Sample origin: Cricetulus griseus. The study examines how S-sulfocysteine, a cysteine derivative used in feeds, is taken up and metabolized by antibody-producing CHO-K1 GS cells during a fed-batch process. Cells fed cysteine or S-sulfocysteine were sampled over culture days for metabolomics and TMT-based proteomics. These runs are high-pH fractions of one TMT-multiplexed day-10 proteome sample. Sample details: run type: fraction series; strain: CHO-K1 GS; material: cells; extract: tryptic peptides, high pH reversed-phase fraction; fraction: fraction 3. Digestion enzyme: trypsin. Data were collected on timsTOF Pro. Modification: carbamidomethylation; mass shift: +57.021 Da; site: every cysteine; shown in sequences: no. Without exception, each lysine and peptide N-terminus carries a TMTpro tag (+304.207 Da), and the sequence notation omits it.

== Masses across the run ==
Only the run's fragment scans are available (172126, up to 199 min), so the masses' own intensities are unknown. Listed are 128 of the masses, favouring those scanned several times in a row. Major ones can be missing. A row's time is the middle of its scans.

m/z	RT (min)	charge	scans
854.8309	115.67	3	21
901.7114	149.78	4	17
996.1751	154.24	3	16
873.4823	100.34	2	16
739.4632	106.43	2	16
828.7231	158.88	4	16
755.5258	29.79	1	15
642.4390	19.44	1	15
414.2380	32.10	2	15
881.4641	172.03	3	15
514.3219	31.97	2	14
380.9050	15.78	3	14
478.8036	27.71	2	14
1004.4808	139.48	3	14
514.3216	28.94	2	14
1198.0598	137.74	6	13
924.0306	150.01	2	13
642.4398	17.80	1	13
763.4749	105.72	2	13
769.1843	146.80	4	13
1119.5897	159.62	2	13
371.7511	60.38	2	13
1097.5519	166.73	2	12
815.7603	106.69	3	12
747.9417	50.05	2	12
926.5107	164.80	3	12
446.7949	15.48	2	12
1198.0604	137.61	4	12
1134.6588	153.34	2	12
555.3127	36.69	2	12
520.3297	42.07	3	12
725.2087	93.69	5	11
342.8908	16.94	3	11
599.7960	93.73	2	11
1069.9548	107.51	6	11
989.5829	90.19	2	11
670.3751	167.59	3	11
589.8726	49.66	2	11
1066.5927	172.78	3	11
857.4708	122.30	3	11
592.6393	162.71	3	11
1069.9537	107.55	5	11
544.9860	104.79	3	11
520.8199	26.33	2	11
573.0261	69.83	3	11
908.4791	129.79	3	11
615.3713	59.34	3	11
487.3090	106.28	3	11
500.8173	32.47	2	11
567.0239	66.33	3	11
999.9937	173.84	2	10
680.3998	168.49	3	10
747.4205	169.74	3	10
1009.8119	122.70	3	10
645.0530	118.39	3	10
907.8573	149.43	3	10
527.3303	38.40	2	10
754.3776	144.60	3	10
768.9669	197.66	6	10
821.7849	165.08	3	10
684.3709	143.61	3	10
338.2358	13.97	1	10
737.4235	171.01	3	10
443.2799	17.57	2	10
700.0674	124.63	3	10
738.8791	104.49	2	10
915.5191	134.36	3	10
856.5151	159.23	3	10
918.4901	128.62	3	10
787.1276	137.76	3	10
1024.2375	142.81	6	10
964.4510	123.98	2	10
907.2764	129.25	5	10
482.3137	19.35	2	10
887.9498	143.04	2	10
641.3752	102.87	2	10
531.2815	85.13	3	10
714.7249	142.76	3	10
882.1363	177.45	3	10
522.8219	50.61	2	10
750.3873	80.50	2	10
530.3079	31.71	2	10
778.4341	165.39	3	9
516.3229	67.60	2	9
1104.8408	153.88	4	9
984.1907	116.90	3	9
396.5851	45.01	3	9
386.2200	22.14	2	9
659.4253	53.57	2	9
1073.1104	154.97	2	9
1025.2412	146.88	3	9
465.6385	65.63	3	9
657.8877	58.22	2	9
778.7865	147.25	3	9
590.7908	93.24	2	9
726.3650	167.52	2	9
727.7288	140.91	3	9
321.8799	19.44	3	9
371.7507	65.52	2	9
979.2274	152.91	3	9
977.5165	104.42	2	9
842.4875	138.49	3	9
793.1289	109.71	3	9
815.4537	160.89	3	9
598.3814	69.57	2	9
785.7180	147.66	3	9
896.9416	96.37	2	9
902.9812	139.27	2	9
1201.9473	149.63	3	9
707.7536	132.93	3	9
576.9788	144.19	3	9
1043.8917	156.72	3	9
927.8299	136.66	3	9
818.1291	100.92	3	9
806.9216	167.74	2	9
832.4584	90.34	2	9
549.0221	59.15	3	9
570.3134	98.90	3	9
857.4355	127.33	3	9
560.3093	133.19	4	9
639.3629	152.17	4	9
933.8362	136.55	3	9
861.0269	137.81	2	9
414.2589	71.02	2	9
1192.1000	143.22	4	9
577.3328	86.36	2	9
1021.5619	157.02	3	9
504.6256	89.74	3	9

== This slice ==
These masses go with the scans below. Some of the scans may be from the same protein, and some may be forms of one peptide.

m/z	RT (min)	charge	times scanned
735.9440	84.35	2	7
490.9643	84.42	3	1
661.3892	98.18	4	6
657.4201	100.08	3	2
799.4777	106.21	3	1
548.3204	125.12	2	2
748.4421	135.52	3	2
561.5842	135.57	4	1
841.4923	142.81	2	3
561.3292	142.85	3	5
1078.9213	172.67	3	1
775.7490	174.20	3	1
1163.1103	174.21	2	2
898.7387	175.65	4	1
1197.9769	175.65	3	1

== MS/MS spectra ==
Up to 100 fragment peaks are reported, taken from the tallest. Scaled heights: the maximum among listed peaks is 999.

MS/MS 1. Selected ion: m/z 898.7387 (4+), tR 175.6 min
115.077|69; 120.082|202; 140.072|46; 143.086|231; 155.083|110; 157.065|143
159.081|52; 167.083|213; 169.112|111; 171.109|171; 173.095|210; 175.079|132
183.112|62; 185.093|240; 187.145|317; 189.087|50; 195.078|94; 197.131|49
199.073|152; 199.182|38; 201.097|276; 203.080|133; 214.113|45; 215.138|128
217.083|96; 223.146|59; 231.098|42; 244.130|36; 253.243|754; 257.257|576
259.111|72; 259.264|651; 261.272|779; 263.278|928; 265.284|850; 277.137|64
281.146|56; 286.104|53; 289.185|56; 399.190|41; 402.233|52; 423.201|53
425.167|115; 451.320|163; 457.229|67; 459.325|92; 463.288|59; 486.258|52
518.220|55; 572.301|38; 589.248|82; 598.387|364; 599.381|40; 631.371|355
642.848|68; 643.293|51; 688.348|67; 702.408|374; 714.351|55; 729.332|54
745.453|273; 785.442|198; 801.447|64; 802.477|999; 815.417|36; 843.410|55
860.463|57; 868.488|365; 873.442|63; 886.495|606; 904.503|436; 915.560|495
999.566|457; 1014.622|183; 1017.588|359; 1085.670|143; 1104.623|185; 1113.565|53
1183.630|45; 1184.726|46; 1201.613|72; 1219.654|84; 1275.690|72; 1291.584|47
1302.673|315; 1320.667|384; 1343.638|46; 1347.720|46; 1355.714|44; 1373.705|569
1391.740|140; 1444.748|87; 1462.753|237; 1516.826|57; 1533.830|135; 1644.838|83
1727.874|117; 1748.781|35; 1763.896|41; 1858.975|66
Putative peptide: TGPAATTLSDTAAAETLIDSSEVAVIGFFK
Estimated confidence: 99%
From: Protein disulfide-isomerase (P4HB, Q8R4U2)
Peaks accounted for:
451.320,y1
598.387,y2
745.453,y3
802.477,y4
915.560,y5
1014.622,y6
1085.670,y7
1184.726,y8
1516.826,y27^2+
463.288,b2
631.371,b4
702.408,b5
904.503,b7
1017.588,b8
1104.623,b9
1219.654,b10
1391.740,b12
1462.753,b13
1533.830,b14
1763.896,b16
785.442,b6-H2O
886.495,b7-H2O
999.566,b8-H2O
1302.673,b11-H2O
1373.705,b12-H2O
1444.748,b13-H2O
1644.838,b15-H2O
1858.975,b17-H2O
155.083,GP internal
187.145,TL-CO internal
189.087,DT-CO internal
199.073,DT-H2O internal
215.138,TL internal
217.083,DT internal
231.098,ET internal
244.130,AAT internal
120.082,imm. F

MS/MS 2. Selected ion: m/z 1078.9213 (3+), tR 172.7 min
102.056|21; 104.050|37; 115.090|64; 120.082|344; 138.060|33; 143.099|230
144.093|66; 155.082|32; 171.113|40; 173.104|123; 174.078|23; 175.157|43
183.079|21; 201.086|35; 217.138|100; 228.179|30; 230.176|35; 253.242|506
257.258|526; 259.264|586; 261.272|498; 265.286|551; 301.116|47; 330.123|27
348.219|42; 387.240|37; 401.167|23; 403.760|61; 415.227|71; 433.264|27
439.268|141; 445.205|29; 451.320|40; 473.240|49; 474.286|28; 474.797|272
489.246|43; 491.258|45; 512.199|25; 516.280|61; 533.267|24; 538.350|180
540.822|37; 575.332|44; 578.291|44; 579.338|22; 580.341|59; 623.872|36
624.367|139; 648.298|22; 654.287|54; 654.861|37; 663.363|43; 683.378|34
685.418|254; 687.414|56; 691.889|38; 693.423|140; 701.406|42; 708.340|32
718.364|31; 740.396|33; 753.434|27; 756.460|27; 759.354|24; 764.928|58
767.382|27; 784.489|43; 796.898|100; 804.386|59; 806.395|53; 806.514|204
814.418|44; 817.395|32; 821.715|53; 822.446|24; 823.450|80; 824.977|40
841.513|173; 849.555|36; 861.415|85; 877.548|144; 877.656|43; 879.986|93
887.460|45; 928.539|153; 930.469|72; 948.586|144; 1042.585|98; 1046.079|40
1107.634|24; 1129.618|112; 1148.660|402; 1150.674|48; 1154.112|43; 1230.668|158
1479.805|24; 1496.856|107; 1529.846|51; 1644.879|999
Putative peptide: QFLLAAEAVDDIPFGITSNSGVFSK
Estimated confidence: 99%
From: Protein disulfide-isomerase (P4HB, Q8R4U2)
Peaks accounted for:
451.320,y1
538.350,y2
685.418,y3
784.489,y4
841.513,y5
928.539,y6
1042.585,y7
1129.618,y8
1230.668,y9
1644.879,y13
580.341,b2
693.423,b3
806.514,b4
877.548,b5
948.586,b6
1148.660,b8
663.363,y10-H2O^2+
691.889,y11-H2O^2+
1529.846,y12-H2O
849.555,a5
401.167,AVDD internal
473.240,DIPF internal
516.280,PFGIT internal
102.056,imm. E
120.082,imm. F

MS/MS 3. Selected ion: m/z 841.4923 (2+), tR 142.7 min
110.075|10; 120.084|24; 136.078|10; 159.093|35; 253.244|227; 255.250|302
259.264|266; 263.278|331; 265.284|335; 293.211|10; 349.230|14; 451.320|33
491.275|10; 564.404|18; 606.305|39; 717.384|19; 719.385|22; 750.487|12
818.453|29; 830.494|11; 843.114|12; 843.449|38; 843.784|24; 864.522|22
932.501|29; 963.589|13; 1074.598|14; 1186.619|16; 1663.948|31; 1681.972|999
Putative peptide: ADDIVNWLK
Estimated confidence: 90%
From: Protein disulfide-isomerase (P4HB, Q8R4U2)
Peaks accounted for:
451.320,y1
564.404,y2
750.487,y3
864.522,y4
963.589,y5
491.275,b2
606.305,b3
719.385,b4
818.453,b5
932.501,b6
1681.972,prec
159.093,imm. W

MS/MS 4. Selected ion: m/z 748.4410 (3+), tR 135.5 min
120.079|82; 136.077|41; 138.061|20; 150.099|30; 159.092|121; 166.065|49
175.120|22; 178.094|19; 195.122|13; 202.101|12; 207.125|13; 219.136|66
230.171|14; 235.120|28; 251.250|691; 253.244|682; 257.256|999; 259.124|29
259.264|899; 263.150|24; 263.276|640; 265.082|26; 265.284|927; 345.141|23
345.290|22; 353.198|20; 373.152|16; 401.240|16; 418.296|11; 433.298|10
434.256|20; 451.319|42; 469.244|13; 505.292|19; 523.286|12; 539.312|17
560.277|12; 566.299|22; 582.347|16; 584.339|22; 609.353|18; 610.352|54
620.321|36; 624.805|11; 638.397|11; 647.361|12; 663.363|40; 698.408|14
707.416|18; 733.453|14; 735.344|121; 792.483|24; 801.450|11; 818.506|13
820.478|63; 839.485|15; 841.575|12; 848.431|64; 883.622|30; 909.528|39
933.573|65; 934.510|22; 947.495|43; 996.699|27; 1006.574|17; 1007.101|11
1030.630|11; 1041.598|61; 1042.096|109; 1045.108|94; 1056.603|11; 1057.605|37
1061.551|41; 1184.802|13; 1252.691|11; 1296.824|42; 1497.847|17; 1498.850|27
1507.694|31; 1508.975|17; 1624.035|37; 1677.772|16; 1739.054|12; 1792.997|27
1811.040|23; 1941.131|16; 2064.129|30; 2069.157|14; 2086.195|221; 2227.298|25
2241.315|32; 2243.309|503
Putative peptide: EADDIVNWLKK
Estimated confidence: 90%
From: Protein disulfide-isomerase (P4HB, Q8R4U2)
Peaks accounted for:
451.319,y1
883.622,y2
996.699,y3
1296.824,y5
1508.975,y7
1739.054,y9
434.256,b1
505.292,b2
620.321,b3
735.344,b4
848.431,b5
947.495,b6
1061.551,b7
1792.997,b10
2243.309,prec
159.092,imm. W

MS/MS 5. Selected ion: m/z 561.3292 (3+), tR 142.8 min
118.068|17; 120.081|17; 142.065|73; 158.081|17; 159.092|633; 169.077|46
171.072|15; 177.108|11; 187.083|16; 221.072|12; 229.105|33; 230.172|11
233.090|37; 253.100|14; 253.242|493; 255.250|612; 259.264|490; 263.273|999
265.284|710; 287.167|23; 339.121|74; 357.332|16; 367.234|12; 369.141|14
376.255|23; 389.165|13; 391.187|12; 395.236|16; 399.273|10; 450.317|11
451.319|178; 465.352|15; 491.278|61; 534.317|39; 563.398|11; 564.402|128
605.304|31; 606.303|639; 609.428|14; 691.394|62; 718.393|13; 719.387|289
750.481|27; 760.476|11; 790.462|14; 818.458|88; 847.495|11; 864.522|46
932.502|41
The same neutral mass as scan 3, at another charge and at about the same time. The peaks in common include scan 3's b3, b4, b5, b6, y1, y2, y3 and y4.
Putative peptide: ADDIVNWLK
Estimated confidence: 99%
From: Protein disulfide-isomerase (P4HB, Q8R4U2)
Peaks accounted for:
451.319,y1
564.402,y2
750.481,y3
864.522,y4
376.255,b1
491.278,b2
606.303,b3
719.387,b4
818.458,b5
932.502,b6
367.234,y3-NH3^2+
847.495,y4-NH3
691.394,a4
790.462,a5
159.092,imm. W

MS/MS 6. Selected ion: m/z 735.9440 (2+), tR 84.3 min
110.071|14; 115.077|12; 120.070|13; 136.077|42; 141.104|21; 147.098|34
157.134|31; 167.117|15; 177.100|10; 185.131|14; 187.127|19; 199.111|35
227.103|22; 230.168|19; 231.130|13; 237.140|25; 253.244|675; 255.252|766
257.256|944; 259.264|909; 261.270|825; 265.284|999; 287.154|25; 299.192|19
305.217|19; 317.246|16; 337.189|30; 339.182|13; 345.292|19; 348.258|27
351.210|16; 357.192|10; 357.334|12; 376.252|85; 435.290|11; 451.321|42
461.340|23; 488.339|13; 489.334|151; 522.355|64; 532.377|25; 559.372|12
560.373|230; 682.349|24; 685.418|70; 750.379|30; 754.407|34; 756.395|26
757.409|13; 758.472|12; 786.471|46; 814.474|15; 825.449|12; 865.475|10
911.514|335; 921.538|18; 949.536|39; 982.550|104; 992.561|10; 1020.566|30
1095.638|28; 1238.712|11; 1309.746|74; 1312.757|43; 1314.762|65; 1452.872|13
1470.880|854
Putative peptide: ALAPEYAK
Estimated confidence: 99%
From: Protein disulfide-isomerase (P4HB, Q8R4U2)
Peaks accounted for:
451.321,y1
522.355,y2
685.418,y3
814.474,y4
911.514,y5
982.550,y6
1095.638,y7
376.252,b1
489.334,b2
560.373,b3
786.471,b5
949.536,b6
1020.566,b7
348.258,a1
461.340,a2
532.377,a3
758.472,a5
921.538,a6
1470.880,prec
136.077,imm. Y
305.217,cleaved tag

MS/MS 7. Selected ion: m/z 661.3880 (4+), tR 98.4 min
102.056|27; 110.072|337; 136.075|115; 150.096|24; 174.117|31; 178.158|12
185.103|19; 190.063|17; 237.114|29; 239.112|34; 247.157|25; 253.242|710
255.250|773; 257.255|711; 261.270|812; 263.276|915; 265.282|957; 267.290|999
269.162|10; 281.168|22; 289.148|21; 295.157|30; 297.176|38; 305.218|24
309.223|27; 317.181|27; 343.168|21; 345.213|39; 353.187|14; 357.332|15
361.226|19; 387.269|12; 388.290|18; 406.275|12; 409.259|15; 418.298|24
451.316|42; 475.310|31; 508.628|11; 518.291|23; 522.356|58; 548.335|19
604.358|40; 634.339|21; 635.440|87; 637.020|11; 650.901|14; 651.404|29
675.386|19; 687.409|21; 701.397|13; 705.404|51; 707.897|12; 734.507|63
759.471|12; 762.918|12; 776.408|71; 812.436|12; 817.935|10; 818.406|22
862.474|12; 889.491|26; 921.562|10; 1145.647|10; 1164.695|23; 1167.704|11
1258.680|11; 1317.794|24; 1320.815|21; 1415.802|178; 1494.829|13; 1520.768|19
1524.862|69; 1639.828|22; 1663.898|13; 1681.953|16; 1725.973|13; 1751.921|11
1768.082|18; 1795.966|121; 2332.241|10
Putative peptide: LGETYKDHENIVIAK
Estimated confidence: 90%
From: a variant or close relative of Protein disulfide-isomerase (P4HB, Q8R4U2)
Peaks accounted for:
451.316,y1
522.356,y2
635.440,y3
734.507,y4
418.298,b1
604.358,b3
705.404,b4
650.901,b6^2+
1415.802,b7
518.291,b8^3+
1795.966,b10
637.020,b11^3+
687.409,b4-H2O
1663.898,b9-H2O
102.056,imm. E
110.072,imm. H
136.075,imm. Y

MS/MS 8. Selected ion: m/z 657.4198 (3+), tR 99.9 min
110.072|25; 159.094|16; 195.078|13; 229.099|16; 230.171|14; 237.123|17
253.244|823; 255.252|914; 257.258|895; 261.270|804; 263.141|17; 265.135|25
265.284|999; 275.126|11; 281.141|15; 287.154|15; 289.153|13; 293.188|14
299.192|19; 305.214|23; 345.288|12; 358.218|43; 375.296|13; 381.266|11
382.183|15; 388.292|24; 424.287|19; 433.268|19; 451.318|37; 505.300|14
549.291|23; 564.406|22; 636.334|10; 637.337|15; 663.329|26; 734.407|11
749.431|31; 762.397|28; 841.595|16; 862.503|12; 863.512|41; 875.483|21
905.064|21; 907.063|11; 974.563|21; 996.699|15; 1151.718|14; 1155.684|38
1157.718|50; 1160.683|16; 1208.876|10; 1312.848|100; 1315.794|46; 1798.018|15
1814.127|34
Putative peptide: EDNVLVLKK
Estimated confidence: 70%
From: Protein disulfide-isomerase (P4HB, Q8R4U2), if the peptide is right
Peaks accounted for:
451.318,y1
996.699,y3
1208.876,y5
549.291,b2
663.329,b3
762.397,b4
875.483,b5
974.563,b6
734.407,a4
305.214,cleaved tag

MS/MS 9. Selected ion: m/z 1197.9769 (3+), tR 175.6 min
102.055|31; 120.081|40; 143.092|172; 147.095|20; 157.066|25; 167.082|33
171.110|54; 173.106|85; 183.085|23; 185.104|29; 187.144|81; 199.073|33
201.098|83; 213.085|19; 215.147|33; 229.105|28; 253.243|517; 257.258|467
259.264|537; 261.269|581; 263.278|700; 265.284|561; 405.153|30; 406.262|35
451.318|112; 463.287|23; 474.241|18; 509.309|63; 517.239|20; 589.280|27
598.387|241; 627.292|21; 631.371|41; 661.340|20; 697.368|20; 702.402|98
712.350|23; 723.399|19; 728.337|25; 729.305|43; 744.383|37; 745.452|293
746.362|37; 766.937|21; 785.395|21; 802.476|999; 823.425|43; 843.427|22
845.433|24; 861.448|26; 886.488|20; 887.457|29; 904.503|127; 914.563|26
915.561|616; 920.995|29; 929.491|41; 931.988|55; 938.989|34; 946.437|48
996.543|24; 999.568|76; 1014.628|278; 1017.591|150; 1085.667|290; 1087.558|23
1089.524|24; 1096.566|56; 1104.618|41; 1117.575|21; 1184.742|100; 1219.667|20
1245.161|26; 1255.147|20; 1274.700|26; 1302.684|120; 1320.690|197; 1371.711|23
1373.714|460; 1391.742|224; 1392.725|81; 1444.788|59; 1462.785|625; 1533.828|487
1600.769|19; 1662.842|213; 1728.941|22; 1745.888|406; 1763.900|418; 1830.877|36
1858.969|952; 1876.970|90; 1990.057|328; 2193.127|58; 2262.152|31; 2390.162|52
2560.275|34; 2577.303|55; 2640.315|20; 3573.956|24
Same neutral mass as scan 1, at another charge and at about the same time. The peaks in common include scan 1's y1, y2, y3, y4, y5, y6, y7 and y8.
Putative peptide: TGPAATTLSDTAAAETLIDSSEVAVIGFFK
Estimated confidence: 99%
From: Protein disulfide-isomerase (P4HB, Q8R4U2)
Peaks accounted for:
451.318,y1
598.387,y2
745.452,y3
802.476,y4
915.561,y5
1014.628,y6
1085.667,y7
1184.742,y8
406.262,b1
463.287,b2
631.371,b4
702.402,b5
904.503,b7
1017.591,b8
1104.618,b9
1320.690,b11
1391.742,b12
1462.785,b13
1533.828,b14
1662.842,b15
1763.900,b16
1876.970,b17
1990.057,b18
886.488,b7-H2O
999.568,b8-H2O
1302.684,b11-H2O
1373.714,b12-H2O
1745.888,b16-H2O
1858.969,b17-H2O
2390.162,b22-H2O
2560.275,b24-H2O
102.055,imm. E
120.081,imm. F

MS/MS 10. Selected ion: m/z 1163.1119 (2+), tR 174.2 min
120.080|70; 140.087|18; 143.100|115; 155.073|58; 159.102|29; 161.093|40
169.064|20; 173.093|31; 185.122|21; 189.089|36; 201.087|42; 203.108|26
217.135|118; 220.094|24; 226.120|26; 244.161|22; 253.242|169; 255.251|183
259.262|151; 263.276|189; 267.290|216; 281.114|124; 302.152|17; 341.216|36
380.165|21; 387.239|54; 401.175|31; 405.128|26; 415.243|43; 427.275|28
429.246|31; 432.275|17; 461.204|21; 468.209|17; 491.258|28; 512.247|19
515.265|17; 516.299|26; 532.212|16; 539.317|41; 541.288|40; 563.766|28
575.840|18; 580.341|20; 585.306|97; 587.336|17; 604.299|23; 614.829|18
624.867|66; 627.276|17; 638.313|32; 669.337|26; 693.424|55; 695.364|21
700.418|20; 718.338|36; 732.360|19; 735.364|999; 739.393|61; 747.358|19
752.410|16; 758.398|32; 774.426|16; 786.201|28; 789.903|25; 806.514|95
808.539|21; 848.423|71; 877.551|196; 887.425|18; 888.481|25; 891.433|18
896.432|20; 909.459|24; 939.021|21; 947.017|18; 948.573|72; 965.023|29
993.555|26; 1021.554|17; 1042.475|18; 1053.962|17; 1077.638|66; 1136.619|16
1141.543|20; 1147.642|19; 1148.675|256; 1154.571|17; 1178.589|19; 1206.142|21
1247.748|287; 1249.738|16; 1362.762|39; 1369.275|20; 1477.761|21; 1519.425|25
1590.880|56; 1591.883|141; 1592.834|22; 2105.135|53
Compared with scan 2, the neutral mass is about 909.53 Da lighter. The peaks in common include that scan's b2, b3, b4, b5, b6 and b8.
Putative peptide: QFLLAAEAVDDIPFGITSN
Estimated confidence: 98%
From: Protein disulfide-isomerase (P4HB, Q8R4U2)
Peaks accounted for:
220.094,y2
638.313,y6
735.364,y7
580.341,b2
693.424,b3
806.514,b4
877.551,b5
948.573,b6
1077.638,b7
1148.675,b8
1247.748,b9
1362.762,b10
1477.761,b11
1590.880,b12
718.338,y7-NH3
161.093,TS-CO internal
173.093,AE-CO internal
189.089,TS internal
201.087,AE internal
302.152,PFG internal
120.080,imm. F

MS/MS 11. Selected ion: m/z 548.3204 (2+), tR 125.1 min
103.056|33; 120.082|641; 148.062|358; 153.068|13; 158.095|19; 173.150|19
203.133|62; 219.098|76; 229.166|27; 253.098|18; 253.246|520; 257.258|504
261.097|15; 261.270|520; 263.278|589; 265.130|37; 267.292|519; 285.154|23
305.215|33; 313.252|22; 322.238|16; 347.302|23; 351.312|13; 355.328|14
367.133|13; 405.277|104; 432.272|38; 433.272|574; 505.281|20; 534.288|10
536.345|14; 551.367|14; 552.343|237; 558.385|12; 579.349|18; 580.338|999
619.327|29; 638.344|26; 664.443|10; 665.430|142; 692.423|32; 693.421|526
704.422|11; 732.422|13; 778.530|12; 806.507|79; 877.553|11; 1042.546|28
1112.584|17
Relative to scan 10, the neutral mass is about 1229.58 Da lighter. Shared peaks include that scan's b2, b3, b4 and b5.
Putative peptide: QFLLAAE
Estimated confidence: 95%
From: Protein disulfide-isomerase (P4HB, Q8R4U2)
Peaks accounted for:
148.062,y1
219.098,y2
433.272,b1
580.338,b2
693.421,b3
806.507,b4
877.553,b5
405.277,a1
552.343,a2
665.430,a3
120.082,imm. F
305.215,cleaved tag

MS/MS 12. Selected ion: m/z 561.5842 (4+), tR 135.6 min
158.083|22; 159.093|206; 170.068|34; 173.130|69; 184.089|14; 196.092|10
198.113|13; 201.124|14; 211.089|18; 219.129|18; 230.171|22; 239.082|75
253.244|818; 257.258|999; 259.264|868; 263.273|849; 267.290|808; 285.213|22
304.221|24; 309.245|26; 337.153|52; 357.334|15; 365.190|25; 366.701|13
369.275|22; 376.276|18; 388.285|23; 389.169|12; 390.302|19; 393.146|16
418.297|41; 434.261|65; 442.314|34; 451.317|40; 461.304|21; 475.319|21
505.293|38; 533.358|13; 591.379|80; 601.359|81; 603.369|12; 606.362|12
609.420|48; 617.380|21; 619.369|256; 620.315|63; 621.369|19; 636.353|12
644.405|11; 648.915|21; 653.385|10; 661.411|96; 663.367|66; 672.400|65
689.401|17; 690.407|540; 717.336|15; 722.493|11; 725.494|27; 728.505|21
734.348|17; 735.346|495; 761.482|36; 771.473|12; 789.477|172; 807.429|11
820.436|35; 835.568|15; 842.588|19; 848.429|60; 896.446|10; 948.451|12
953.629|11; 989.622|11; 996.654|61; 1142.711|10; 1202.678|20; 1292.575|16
Same neutral mass as scan 4, at another charge and at about the same time. Shared peaks include scan 4's b2, b3, b4, b5 and y1.
Putative peptide: EADDIVNWLKK
Estimated confidence: 90%
From: Protein disulfide-isomerase (P4HB, Q8R4U2)
Peaks accounted for:
451.317,y1
442.314,y2^2+
648.915,y5^2+
505.293,b2
620.315,b3
735.346,b4
848.429,b5
717.336,b4-H2O
820.436,a5
159.093,imm. W

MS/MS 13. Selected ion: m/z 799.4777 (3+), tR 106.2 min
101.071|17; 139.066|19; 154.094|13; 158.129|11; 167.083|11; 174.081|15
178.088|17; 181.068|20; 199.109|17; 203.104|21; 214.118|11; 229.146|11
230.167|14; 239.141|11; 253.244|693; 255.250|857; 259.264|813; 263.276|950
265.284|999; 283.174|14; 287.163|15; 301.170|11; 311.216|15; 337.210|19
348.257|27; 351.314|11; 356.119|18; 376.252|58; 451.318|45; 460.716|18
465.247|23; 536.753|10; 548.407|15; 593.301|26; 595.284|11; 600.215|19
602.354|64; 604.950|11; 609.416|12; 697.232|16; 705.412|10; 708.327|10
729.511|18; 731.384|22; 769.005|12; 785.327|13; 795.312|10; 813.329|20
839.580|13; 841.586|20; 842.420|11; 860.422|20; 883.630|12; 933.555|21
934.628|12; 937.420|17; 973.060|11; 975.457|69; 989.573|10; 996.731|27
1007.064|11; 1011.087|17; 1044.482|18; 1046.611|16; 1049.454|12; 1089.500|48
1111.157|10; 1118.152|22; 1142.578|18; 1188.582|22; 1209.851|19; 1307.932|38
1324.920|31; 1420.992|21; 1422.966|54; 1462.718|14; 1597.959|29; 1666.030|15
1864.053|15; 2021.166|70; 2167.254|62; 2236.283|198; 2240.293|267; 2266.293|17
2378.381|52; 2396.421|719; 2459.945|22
Putative peptide: APEEEDNVLVLKK
Estimated confidence: 90%
From: Protein disulfide-isomerase (P4HB, Q8R4U2)
Peaks accounted for:
451.318,y1
883.630,y2
1307.932,y6
769.005,y8^2+
1666.030,y9
2021.166,y12
1011.087,y12^2+
376.252,b1
602.354,b3
731.384,b4
860.422,b5
975.457,b6
1089.500,b7
1188.582,b8
842.420,b5-H2O
348.257,a1
2396.421,prec

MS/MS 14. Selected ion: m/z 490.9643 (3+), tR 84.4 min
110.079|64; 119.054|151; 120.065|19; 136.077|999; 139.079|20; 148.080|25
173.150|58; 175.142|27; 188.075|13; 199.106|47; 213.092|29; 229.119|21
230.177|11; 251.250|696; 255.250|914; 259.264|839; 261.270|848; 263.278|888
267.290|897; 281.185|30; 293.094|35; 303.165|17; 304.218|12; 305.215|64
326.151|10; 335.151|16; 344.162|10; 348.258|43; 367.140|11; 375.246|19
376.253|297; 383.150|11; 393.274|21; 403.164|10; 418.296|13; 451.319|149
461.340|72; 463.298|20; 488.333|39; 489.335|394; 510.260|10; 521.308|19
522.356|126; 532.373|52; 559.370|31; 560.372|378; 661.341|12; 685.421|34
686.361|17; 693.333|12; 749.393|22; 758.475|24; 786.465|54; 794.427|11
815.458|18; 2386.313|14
Same neutral mass as scan 6, at another charge and at about the same time. Shared peaks include that scan's b1, b2, b3, b5, y1, y2 and y3.
Putative peptide: ALAPEYAK
Estimated confidence: 99%
From: Protein disulfide-isomerase (P4HB, Q8R4U2)
Peaks accounted for:
451.319,y1
522.356,y2
685.421,y3
376.253,b1
489.335,b2
560.372,b3
786.465,b5
348.258,a1
461.340,a2
532.373,a3
758.475,a5
136.077,imm. Y
305.215,cleaved tag

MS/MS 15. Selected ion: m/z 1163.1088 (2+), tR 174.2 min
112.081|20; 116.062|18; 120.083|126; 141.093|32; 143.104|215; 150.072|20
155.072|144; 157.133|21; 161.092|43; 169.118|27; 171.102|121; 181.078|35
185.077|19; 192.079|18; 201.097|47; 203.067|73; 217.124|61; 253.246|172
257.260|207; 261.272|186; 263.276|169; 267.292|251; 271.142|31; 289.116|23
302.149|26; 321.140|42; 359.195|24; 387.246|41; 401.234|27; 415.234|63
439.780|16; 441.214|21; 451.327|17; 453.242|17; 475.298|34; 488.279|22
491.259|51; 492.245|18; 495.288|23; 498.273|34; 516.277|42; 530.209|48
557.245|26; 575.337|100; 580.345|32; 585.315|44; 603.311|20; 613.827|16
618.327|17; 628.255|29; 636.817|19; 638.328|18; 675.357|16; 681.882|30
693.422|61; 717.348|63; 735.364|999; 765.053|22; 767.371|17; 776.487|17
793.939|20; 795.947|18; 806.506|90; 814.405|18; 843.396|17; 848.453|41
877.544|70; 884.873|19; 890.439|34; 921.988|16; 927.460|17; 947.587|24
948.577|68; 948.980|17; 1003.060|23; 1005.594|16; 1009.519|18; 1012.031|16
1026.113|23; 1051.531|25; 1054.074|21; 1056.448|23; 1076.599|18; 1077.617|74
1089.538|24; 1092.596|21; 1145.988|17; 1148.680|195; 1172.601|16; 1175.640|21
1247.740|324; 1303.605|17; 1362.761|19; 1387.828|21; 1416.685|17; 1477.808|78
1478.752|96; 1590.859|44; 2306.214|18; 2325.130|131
The same precursor as scan 10 and at about the same time. Shared peaks include scan 10's b5, b6, b7, b8, b9, b10, b12 and y7.
Putative peptide: QFLLAAEAVDDIPFGITSN
Estimated confidence: 90%
From: Protein disulfide-isomerase (P4HB, Q8R4U2)
Peaks accounted for:
321.140,y3
735.364,y7
848.453,y8
580.345,b2
693.422,b3
806.506,b4
877.544,b5
948.577,b6
1077.617,b7
1148.680,b8
1247.740,b9
1362.761,b10
1477.808,b11
1590.859,b12
203.067,y2-NH3
717.348,y7-H2O
302.149,PFG internal
415.234,IPFG internal
516.277,PFGIT internal
603.311,PFGITS internal
120.083,imm. F

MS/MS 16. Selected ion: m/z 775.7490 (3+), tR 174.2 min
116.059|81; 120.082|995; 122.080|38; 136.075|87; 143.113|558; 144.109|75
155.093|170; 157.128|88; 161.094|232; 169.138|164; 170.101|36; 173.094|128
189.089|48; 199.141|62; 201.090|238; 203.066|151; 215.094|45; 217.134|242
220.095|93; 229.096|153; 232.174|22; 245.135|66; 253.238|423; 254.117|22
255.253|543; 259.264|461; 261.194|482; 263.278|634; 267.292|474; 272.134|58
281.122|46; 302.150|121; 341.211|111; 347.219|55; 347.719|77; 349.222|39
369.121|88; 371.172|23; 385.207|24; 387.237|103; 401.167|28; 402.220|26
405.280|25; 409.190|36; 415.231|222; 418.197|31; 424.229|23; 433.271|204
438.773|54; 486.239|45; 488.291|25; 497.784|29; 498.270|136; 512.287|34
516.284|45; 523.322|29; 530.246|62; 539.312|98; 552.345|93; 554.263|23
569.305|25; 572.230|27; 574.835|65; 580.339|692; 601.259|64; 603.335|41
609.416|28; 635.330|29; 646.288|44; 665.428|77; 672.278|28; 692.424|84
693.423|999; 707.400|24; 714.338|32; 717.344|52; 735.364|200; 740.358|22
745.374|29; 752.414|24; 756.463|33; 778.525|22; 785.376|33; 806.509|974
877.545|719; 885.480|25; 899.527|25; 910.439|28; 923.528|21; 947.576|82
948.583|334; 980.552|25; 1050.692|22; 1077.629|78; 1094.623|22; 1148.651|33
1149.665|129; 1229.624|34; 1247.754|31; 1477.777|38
The same neutral mass as scan 10, in a different charge state and at about the same time. The peaks in common include scan 10's b4, b5, b6, b7, b8, b11, y2 and y7.
Putative peptide: QFLLAAEAVDDIPFGITSN
Estimated confidence: 99%
From: Protein disulfide-isomerase (P4HB, Q8R4U2)
Peaks accounted for:
220.095,y2
735.364,y7
433.271,b1
580.339,b2
693.423,b3
806.509,b4
877.545,b5
948.583,b6
1077.629,b7
1148.651,b8
1477.777,b11
203.066,y2-NH3
405.280,a1
552.345,a2
665.428,a3
302.150,PFG internal
385.207,LAAE internal
401.167,AVDD internal
415.231,IPFG internal
516.284,PFGIT internal
120.082,imm. F

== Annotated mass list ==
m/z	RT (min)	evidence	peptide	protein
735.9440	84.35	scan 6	ALAPEYAK	P4HB
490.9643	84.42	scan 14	ALAPEYAK	P4HB
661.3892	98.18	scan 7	LGETYKDHENIVIAK	a variant or close relative of P4HB
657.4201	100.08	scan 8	EDNVLVLKK (uncertain)	P4HB, if the peptide is right
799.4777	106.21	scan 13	APEEEDNVLVLKK	P4HB
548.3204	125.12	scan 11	QFLLAAE	P4HB
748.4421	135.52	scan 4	EADDIVNWLKK	P4HB
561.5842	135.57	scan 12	EADDIVNWLKK	P4HB
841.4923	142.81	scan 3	ADDIVNWLK	P4HB
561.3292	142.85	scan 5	ADDIVNWLK	P4HB
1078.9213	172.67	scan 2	QFLLAAEAVDDIPFGITSNSGVFSK	P4HB
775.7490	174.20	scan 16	QFLLAAEAVDDIPFGITSN	P4HB
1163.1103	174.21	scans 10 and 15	QFLLAAEAVDDIPFGITSN	P4HB
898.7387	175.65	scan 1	TGPAATTLSDTAAAETLIDSSEVAVIGFFK	P4HB
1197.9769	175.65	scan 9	TGPAATTLSDTAAAETLIDSSEVAVIGFFK	P4HB

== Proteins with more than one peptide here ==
- Scans 1, 2, 3, 4, 5, 6, 7, 9, 10, 11, 12, 13, 14, 15 and 16: 9 peptides of Protein disulfide-isomerase (P4HB, Q8R4U2) or of its close relatives. Scan 8 may belong here too.